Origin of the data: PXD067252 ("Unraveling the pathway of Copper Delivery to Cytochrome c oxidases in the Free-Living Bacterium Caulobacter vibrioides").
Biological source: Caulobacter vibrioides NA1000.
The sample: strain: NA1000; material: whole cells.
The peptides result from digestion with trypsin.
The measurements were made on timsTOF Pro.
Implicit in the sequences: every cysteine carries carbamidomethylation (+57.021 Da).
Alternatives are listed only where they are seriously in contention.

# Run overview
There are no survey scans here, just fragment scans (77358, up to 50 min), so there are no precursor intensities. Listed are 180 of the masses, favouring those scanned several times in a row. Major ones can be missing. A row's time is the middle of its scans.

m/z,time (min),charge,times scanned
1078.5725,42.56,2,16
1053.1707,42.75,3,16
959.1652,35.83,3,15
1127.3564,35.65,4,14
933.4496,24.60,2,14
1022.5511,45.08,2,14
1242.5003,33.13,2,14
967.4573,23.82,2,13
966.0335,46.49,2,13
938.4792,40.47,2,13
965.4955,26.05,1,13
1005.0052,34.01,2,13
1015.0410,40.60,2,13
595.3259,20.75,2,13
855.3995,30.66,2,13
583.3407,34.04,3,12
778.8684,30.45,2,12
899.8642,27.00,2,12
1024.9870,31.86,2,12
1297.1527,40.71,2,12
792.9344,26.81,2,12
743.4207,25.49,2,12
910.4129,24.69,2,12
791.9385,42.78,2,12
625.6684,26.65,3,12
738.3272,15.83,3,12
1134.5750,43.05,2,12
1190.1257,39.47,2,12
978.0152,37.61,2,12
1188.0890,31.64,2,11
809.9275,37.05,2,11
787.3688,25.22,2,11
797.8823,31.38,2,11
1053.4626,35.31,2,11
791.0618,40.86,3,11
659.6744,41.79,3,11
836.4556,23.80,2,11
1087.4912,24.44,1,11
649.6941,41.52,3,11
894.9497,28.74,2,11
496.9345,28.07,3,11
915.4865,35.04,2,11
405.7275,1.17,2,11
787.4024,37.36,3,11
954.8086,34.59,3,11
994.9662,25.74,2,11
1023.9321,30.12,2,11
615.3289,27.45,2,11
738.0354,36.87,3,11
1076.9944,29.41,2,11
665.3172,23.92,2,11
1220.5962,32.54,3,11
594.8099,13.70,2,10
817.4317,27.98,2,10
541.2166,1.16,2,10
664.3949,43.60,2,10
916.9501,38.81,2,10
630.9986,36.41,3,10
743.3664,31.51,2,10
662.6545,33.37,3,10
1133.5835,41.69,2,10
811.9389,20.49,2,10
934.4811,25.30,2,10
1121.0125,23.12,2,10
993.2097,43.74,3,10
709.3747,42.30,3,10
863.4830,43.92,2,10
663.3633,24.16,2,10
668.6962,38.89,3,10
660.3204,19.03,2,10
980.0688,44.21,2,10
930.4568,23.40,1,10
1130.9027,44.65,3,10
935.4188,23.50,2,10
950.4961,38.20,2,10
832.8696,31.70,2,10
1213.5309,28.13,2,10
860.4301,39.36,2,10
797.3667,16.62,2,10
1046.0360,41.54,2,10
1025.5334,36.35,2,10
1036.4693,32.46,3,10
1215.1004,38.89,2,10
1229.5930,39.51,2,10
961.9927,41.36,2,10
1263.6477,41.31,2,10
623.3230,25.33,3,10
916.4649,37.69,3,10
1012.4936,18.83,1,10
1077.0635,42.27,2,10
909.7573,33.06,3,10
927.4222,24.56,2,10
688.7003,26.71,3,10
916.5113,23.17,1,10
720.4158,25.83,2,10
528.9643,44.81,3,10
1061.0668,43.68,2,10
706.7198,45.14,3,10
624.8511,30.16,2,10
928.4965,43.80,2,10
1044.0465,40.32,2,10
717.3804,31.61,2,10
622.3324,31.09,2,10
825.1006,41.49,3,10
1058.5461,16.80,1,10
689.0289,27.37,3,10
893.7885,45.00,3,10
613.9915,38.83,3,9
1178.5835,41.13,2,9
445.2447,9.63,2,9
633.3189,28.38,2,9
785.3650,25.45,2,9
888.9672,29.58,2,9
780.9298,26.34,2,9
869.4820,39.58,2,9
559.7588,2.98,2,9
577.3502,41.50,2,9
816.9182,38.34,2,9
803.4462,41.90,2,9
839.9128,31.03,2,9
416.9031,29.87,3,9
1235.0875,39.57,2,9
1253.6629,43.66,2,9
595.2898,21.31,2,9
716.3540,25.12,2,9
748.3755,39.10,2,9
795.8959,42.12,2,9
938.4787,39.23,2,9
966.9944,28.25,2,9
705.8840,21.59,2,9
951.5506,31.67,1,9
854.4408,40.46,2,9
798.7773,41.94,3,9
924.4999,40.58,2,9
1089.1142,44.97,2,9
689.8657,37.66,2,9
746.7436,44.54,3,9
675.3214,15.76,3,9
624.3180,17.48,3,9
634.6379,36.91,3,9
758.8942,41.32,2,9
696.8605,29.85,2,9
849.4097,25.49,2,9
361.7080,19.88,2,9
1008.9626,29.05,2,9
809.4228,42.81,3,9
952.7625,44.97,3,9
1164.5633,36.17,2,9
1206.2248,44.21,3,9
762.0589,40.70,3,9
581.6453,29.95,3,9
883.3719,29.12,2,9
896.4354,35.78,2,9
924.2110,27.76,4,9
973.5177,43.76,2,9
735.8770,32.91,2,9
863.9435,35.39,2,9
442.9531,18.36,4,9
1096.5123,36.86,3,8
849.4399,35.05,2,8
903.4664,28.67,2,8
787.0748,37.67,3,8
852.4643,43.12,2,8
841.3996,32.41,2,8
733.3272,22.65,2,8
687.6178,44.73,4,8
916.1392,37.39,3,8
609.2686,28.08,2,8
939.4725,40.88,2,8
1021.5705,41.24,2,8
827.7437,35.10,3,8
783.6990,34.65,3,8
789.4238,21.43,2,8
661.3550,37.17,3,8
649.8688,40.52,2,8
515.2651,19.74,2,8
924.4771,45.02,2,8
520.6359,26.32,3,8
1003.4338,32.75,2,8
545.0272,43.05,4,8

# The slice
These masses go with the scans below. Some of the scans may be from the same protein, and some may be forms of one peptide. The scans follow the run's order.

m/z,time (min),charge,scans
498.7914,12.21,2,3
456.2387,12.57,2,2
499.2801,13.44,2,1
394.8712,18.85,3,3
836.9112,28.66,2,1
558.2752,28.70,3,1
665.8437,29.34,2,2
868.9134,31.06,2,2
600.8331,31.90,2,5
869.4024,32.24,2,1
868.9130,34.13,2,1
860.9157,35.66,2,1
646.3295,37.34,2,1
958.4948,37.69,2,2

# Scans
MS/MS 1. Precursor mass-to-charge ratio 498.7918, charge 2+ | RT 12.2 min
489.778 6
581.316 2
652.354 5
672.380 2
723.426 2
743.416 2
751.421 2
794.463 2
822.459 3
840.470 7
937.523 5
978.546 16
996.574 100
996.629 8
Peak assignments: y7 (672.380), y8 +A (743.416), y9 +P (840.470), b6 (581.316), b7 +A (652.354), b8 +V (751.421), b9 +A (822.459), a8 (723.426), a9 (794.463), precursor (996.574)
First choice: RPANAAAVAR (0.99)
Protein: Cbb3-type cytochrome c oxidase subunit (ccoP, A0A0H3C806)

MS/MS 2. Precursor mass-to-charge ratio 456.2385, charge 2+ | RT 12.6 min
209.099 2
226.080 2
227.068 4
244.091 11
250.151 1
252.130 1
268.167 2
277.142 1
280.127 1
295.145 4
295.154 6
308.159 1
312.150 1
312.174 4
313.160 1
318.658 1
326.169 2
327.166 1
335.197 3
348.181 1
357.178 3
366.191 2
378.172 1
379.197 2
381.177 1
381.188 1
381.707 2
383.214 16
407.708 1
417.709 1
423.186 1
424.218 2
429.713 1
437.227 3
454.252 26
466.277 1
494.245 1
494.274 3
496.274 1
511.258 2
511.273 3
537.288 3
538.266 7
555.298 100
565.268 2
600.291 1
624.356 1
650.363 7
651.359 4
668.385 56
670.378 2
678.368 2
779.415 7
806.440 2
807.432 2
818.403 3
Peak assignments: y2 +HR (312.174), y3 +A (383.214), y4 +A (454.252), y5 +T (555.298), y6 +I (668.385), b2 +DQ (244.091), b3 +I (357.178), b6 +TAA (600.291), y2-NH3 (295.154), y3-NH3 (366.191), y4-NH3 (437.227), y5-H2O (537.288), y5-NH3 (538.266), y6-H2O (650.363), y6-NH3 (651.359), y7-NH3 (779.415), b2-H2O (226.080), b2-NH3 (227.068), b5-H2O (511.258), int(TAAH) (381.188)
First choice: DQITAAHR (0.99)
Protein: DUF3606 domain-containing protein (CCNA_00428, A0A0H3C5V9)

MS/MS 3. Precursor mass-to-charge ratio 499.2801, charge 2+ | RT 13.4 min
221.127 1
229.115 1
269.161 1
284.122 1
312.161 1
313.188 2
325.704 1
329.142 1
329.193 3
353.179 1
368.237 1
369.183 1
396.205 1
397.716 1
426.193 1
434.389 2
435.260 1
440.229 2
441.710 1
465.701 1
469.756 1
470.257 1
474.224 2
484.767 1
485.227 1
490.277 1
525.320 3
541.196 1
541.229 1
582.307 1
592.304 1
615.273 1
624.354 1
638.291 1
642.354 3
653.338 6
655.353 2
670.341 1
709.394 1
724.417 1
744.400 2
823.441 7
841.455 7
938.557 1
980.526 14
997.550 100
Against scan 1, this peptide measures about 0.98 Da heavier. Shifted by that mass: scan 1's b6 to 582.307, b7 to 653.338, b9 to 823.441, y8 to 744.400, y9 to 841.455.
Peak assignments: y8 (744.400), y9 +P (841.455), b4 (440.229), b6 +AA (582.307), b7 +A (653.338), b9 +VA (823.441), precursor-H2O++ (490.277), precursor (997.550)
First choice: RPAN(deam)AAAVAR (0.70); or something unlisted (0.30)
Protein: Cbb3-type cytochrome c oxidase subunit (ccoP, A0A0H3C806), if the peptide is right

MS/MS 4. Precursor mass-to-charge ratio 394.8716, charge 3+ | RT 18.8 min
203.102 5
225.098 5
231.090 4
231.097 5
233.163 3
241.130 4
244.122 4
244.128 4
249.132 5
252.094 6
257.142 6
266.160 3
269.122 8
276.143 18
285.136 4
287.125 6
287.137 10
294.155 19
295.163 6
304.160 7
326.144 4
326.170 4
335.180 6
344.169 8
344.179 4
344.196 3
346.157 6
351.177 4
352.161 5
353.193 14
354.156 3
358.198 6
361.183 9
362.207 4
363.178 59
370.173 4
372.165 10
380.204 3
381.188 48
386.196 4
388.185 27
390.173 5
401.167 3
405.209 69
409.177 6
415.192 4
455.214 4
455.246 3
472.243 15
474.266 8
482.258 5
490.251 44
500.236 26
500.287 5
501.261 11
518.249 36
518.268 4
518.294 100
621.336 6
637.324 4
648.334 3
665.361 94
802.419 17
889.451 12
Peak assignments: y2 +ER (304.160), y3 +T (405.209), y4 +I (518.294), y5 +F (665.361), y6 +H (802.419), y7 +S (889.451), b3 +HGV (294.155), b4 +S (381.188), b5 +H (518.249), y2-NH3 (287.137), y3-NH3 (388.185), y4-H2O (500.287), y4-NH3 (501.261), y5-NH3 (648.334), b3-H2O (276.143), b4-H2O (363.178), b5-H2O (500.236), a3 (266.160), a4 (353.193), a5 (490.251), int(TE-CO) (203.102), int(SH) (225.098), int(TE) (231.097), int(GVS) (244.128), int(HF) (285.136), int(ITE-H2O) (326.170), int(ITE) (344.179), int(FIT-H2O) (344.196), int(SHF-H2O) (354.156), int(FIT) (362.207), int(SHF) (372.165)
First choice: HGVSHFITER (0.99)
Protein: Succinate dehydrogenase hydrophobic membrane anchor subunit (CCNA_03643, A0A0H3CDM8)

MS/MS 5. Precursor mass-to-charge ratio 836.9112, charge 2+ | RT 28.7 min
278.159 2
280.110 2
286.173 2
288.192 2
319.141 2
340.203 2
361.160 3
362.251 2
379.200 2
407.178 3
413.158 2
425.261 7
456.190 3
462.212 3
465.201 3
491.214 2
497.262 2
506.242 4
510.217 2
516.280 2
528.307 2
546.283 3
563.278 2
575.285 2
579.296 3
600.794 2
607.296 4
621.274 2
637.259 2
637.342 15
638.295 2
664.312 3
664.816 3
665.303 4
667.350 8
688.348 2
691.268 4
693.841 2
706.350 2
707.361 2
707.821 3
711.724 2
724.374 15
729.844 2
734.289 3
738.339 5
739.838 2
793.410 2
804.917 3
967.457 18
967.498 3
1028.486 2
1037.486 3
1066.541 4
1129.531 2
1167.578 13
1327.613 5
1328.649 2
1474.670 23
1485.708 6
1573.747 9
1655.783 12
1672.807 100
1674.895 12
Peak assignments: y3 +HIR (425.261), y5 +PD (637.342), y6 +S (724.374), y8 +EN (967.457), y9 +V (1066.541), y10 +T (1167.578), y11 +C (1327.613), y11++ (664.312), y12 +F (1474.670), y13 +V (1573.747), b4 (506.242), b5 +T (607.296), b6 +V (706.350), y6-NH3 (707.361), y10-H2O++ (575.285), b6-H2O (688.348), a5 (579.296), precursor (1672.807), int(VFC) (407.178), y11++ isotope (664.816)
First choice: VVFCTVENSPDHIR (0.99)
Protein: Chemotaxis receiver domain protein CheYIV (CCNA_03585, A0A0H3CFC3)

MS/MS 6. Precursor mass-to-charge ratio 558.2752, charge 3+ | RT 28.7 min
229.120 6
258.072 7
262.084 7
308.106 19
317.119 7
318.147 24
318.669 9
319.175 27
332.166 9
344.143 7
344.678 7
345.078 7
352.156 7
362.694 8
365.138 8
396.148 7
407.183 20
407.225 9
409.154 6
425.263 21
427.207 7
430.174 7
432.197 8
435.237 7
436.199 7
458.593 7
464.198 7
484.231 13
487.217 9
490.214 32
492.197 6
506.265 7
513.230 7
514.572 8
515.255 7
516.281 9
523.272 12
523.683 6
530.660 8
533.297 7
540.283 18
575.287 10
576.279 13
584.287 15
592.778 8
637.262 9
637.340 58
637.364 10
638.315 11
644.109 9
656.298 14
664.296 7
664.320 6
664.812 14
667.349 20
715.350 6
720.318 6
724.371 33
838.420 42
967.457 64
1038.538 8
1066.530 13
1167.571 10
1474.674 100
The same neutral mass as scan 5, in a different charge state and at about the same time. Recurring here: scan 5's y3, y5, y6, y8, y9, y10 and y12.
Peak assignments: y3 +HIR (425.263), y4 +D (540.283), y5 +P (637.340), y5++ (319.175), y6 +S (724.371), y6++ (362.694), y7 +N (838.420), y8 +E (967.457), y8++ (484.231), y9 +V (1066.530), y10 +T (1167.571), y10++ (584.287), y11++ +C (664.296), y12 +F (1474.674), y4-NH3 (523.272), y10-H2O++ (575.287), int(VE) (229.120), int(CT) (262.084), int(FC) (308.106), int(FCT) (409.154)
First choice: VVFCTVENSPDHIR (0.99)
Protein: Chemotaxis receiver domain protein CheYIV (CCNA_03585, A0A0H3CFC3)

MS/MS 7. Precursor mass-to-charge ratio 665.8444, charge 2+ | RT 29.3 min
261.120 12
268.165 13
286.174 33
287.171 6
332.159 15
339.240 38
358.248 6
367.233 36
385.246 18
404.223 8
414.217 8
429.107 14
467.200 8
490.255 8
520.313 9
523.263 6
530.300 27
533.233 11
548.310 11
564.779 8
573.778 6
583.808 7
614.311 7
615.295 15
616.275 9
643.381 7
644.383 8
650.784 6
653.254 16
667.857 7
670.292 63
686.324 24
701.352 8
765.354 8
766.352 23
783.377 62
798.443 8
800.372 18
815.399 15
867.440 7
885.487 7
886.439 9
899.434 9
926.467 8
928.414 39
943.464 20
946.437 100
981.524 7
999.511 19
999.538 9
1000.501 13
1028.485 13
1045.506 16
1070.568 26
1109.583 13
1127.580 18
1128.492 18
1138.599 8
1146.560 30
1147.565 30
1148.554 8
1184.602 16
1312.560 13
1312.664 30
Peak assignments: y3 +GGQ (261.120), y4 +A (332.159), y6 +SN (533.233), y7 +H (670.292), y8 +I (783.377), y9 +Y (946.437), y10 +V (1045.506), y10++ (523.263), y11 +T (1146.560), y11++ (573.778), b3 +ALT (286.174), b4 +V (385.246), b5 +Y (548.310), b7 +IH (798.443), b8 +S (885.487), b9 +N (999.538), b10 +A (1070.568), b11 +G (1127.580), b12 +G (1184.602), y7-NH3 (653.254), y8-H2O (765.354), y8-NH3 (766.352), y9-H2O (928.414), y10-NH3 (1028.485), y11-H2O++ (564.779), b3-H2O (268.165), b4-H2O (367.233), b5-H2O (530.300), b6-H2O (643.381), b9-H2O (981.524), b11-H2O (1109.583), b12-H2O++ (583.808), a5 (520.313), int(YIH) (414.217), y11 isotope (1147.565)
First choice: ALTVYIHSNAGGQ (0.99)
Protein: Cbb3-type cytochrome c oxidase subunit (ccoP, A0A0H3C806)

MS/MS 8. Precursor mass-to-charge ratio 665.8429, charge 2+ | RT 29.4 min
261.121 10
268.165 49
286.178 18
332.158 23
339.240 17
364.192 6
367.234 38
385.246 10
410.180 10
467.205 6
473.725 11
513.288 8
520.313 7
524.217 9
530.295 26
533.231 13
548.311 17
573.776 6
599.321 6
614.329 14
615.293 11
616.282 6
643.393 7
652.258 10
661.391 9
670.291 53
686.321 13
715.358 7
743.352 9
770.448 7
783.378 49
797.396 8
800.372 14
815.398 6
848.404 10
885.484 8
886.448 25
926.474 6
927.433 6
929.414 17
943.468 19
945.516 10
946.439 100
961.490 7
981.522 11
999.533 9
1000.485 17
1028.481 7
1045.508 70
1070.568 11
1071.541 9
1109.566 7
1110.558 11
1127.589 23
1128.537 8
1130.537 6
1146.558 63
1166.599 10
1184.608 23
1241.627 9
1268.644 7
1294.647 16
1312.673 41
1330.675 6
Same precursor as scan 7 and at about the same time. Shared peaks include that scan's y4, y6, y7, y8, y9, y10, y11 and y11++.
Peak assignments: y3 +GGQ (261.121), y4 +A (332.158), y6 +SN (533.231), y7 +H (670.291), y8 +I (783.378), y9 +Y (946.439), y9++ (473.725), y10 +V (1045.508), y11 +T (1146.558), y11++ (573.776), b3 +ALT (286.178), b4 +V (385.246), b5 +Y (548.311), b6 +I (661.391), b8 +HS (885.484), b9 +N (999.533), b10 +A (1070.568), b11 +G (1127.589), b12 +G (1184.608), y9-NH3 (929.414), y10-NH3 (1028.481), y11-H2O (1128.537), y12-H2O (1241.627), b3-H2O (268.165), b4-H2O (367.234), b5-H2O (530.295), b9-H2O (981.522), b11-H2O (1109.566), b11-NH3 (1110.558), b12-H2O (1166.599), a5 (520.313), precursor (1330.675), int(HSNA) (410.180), int(VYIH) (513.288)
First choice: ALTVYIHSNAGGQ (0.99)
Protein: Cbb3-type cytochrome c oxidase subunit (ccoP, A0A0H3C806)

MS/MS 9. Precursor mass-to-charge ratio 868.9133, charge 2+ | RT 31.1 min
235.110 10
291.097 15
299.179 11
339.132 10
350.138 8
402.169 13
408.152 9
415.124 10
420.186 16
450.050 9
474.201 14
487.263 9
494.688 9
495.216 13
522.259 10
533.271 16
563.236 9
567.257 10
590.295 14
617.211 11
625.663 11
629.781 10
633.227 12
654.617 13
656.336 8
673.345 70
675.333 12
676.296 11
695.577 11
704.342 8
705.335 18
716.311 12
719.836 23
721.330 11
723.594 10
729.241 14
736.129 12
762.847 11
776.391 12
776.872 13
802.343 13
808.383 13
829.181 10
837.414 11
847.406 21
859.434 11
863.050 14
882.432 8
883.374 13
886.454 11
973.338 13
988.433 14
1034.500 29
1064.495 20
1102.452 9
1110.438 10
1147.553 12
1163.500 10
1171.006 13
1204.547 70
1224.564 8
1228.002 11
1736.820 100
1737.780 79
Peak assignments: y6 (673.345), y11 (1147.553), y12 +G (1204.547), y14++ +YA (719.836), y15++ +I (776.391), b5 (533.271), b6 +G (590.295), b7 +N (704.342), b11 (1064.495), y13-NH3++ (629.781), precursor (1736.820)
First choice: GQIYAGNGGVM(ox)PAWSGR (0.90)
Protein: Cbb3-type cytochrome c oxidase subunit (ccoP, A0A0H3C806)

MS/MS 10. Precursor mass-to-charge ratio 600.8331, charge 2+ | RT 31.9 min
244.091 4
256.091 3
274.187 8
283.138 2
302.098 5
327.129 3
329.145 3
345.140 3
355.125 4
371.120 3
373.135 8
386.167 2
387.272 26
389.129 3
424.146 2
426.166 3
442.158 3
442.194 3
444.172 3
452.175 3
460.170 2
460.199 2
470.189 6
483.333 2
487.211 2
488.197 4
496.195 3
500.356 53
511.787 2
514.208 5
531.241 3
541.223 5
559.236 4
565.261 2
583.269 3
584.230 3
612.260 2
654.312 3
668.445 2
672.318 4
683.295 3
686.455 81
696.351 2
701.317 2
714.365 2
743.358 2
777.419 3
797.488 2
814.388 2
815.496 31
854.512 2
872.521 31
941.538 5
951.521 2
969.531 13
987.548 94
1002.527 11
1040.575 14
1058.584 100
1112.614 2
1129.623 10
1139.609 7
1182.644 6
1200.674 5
Peak assignments: no ion series assigned
First choice: no peptide assigned

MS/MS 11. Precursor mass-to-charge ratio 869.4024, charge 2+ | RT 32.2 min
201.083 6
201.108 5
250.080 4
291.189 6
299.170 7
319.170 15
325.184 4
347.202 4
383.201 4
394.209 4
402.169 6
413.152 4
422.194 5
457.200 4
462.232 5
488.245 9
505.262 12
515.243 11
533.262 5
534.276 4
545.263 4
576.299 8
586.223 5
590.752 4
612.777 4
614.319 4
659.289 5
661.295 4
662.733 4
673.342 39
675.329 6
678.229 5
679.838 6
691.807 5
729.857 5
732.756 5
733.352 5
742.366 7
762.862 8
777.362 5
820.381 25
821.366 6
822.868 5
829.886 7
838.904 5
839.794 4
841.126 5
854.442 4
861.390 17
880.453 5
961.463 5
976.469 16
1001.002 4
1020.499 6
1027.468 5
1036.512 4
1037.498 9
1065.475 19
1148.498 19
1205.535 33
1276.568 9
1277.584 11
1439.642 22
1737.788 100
Compared with scan 9, this peptide measures about 0.98 Da heavier. Shared peaks include scan 9's b5 and y6. Shifted by that mass: that scan's b11 to 1065.475, y12 to 1205.535.
Peak assignments: y3 +SGR (319.170), y4 +W (505.262), y5 +A (576.299), y6 +P (673.342), y7 +M(ox) (820.381), y9 +GV (976.469), y11 +N(deam)G (1148.498), y12 +G (1205.535), y13 +A (1276.568), y14 +Y (1439.642), b3 +GQI (299.170), b4 +Y (462.232), b5 +A (533.262), b11 (1065.475)
First choice: GQIYAGN(deam)GGVM(ox)PAWSGR (0.95)
Protein: Cbb3-type cytochrome c oxidase subunit (ccoP, A0A0H3C806)

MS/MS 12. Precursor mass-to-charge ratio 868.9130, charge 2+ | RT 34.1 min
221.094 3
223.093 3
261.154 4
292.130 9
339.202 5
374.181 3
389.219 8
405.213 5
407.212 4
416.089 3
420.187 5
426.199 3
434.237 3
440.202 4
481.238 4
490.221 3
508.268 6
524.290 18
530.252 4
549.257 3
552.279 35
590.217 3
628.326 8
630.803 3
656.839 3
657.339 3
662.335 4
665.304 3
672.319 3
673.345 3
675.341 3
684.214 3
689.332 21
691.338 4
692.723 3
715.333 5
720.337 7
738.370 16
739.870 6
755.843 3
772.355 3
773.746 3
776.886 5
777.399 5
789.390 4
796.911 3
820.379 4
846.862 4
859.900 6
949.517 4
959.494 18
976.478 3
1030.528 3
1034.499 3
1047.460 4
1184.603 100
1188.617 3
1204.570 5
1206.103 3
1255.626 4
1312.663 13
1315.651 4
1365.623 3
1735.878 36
Relative to scan 11, this peptide measures about 0.98 Da lighter. Shared peaks include that scan's y6, y7 and y9. Shifted by that mass: that scan's y12 to 1204.570.
Peak assignments: y6 (673.345), y7 +M(ox) (820.379), y9 +GV (976.478), y12 +GNG (1204.570), b11-NH3 (1047.460), precursor-H2O++ (859.900)
First choice: GQIYAGNGGVM(ox)PAWSGR (0.90)
Protein: Cbb3-type cytochrome c oxidase subunit (ccoP, A0A0H3C806)

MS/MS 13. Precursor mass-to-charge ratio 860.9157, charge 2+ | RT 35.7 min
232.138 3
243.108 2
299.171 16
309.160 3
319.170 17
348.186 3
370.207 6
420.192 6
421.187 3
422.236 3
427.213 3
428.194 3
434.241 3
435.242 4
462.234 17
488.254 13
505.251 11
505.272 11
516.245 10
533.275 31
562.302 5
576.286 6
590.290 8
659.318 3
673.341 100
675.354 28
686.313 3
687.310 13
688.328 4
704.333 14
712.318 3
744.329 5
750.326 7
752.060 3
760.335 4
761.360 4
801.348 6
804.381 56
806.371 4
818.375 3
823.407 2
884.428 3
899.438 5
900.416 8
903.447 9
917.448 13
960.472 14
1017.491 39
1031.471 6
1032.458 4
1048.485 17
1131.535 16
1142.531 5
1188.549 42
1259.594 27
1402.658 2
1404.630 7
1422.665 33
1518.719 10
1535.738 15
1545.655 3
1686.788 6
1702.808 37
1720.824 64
Relative to scan 12, the neutral mass is about 15.99 Da lighter. Shared peaks include that scan's y6. Shifted by that mass: scan 12's y7 to 804.381, y9 to 960.472, y12 to 1188.549.
Peak assignments: y2 +GR (232.138), y3 +S (319.170), y4 +W (505.251), y5 +A (576.286), y6 +P (673.341), y7 +M (804.381), y8 +V (903.447), y9 +G (960.472), y10 +G (1017.491), y11 +N (1131.535), y12 +G (1188.549), y13 +A (1259.594), y14 +Y (1422.665), y15 +I (1535.738), b3 +GQI (299.171), b4 +Y (462.234), b5 +A (533.275), b6 +G (590.290), b7 +N (704.333), b8 +G (761.360), b9 +G (818.375), b10 +V (917.448), b11 +M (1048.485), b14 +PAW (1402.658), y14-H2O (1404.630), y15-NH3 (1518.719), y16-H2O++ (823.407), b5-NH3 (516.245), b7-NH3 (687.310), b8-NH3 (744.329), b9-NH3 (801.348), b10-H2O (899.438), b10-NH3 (900.416), b11-NH3 (1031.471), a4 (434.241), precursor (1720.824), int(AGN) (243.108)
First choice: GQIYAGNGGVMPAWSGR (0.99)
Protein: Cbb3-type cytochrome c oxidase subunit (ccoP, A0A0H3C806)

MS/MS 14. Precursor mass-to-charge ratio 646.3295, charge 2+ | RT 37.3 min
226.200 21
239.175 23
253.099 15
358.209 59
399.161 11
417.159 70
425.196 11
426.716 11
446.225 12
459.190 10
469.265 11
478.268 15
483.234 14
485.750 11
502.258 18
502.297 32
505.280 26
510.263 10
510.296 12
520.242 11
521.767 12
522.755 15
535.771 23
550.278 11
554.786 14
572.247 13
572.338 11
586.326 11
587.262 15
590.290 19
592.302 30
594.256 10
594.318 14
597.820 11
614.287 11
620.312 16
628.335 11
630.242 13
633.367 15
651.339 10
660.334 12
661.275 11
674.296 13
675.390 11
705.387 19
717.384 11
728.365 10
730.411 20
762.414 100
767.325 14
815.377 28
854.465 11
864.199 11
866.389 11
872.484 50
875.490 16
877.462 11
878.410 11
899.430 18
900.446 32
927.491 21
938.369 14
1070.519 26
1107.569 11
Peak assignments: y4 (358.209), y5 +F (505.280), y6 +S (592.302), y7 +I (705.387), y8 +G (762.414), y9 +I (875.490), b4 (417.159), b6 +IG (587.262), b11-H2O (1070.519)
First choice: SVDDIGISFPGGK (0.99)
Protein: ABC transporter substrate-binding protein (CCNA_01909, A0A0H3C925)

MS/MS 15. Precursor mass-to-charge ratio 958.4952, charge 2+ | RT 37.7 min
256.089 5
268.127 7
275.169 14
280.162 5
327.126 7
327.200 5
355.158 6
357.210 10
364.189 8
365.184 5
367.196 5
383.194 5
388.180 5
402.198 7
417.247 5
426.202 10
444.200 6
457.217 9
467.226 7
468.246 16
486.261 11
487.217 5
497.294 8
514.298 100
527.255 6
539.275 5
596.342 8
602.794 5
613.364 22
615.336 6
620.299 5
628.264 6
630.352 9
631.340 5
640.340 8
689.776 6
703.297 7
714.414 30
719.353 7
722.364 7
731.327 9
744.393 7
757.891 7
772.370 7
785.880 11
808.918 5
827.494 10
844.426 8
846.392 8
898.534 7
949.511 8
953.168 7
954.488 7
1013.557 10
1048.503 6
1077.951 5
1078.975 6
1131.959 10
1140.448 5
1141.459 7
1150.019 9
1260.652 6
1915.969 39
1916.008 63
Peak assignments: y3 +AGK (275.169), y5 +AA (417.247), y6 +P (514.298), y7 +V (613.364), y8 +T (714.414), y9 +L (827.494), y10 +A (898.534), y11 +D (1013.557), y18++ (844.426), b5 (486.261), b8 +ATN (772.370), y7-NH3 (596.342), y16-NH3++ (757.891), b3-H2O (268.127), b4-H2O (367.196), b5-H2O (468.246), b6-H2O (539.275), b7-H2O (640.340), precursor (1915.969), int(TATN) (388.180)
First choice: LDGVTATNMDALTVPAAAGK (0.99)
Protein: ABC transporter substrate-binding protein (CCNA_01909, A0A0H3C925)

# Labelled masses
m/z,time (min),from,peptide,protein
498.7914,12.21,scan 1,RPANAAAVAR,ccoP
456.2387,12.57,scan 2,DQITAAHR,DUF3606 domain-containing protein (A0A0H3C5V9)
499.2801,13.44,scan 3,RPAN(deam)AAAVAR (uncertain),"ccoP, if the peptide is right"
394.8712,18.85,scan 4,HGVSHFITER,Succinate dehydrogenase hydrophobic membrane anchor subunit (A0A0H3CDM8)
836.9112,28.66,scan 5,VVFCTVENSPDHIR,Chemotaxis receiver domain protein CheYIV (A0A0H3CFC3)
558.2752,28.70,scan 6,VVFCTVENSPDHIR,Chemotaxis receiver domain protein CheYIV (A0A0H3CFC3)
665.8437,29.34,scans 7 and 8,ALTVYIHSNAGGQ,ccoP
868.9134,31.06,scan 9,GQIYAGNGGVM(ox)PAWSGR,ccoP
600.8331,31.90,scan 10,no label,-
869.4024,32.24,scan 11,GQIYAGN(deam)GGVM(ox)PAWSGR,ccoP
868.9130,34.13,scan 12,GQIYAGNGGVM(ox)PAWSGR,ccoP
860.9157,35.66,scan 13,GQIYAGNGGVMPAWSGR,ccoP
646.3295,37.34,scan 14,SVDDIGISFPGGK,ABC transporter substrate-binding protein (A0A0H3C925)
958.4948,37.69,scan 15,LDGVTATNMDALTVPAAAGK,ABC transporter substrate-binding protein (A0A0H3C925)

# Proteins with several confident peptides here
- Scans 1, 7, 8, 9, 11, 12 and 13: 3 peptides of Cbb3-type cytochrome c oxidase subunit (ccoP, A0A0H3C806). These scans cover residues 199-208, 252-268 and 276-288 of its 288 residues. Scan 3 may belong here too.
- Scans 14 and 15: 2 peptides of ABC transporter substrate-binding protein (CCNA_01909, A0A0H3C925). These scans cover residues 98-117 and 332-344 of its 369 residues.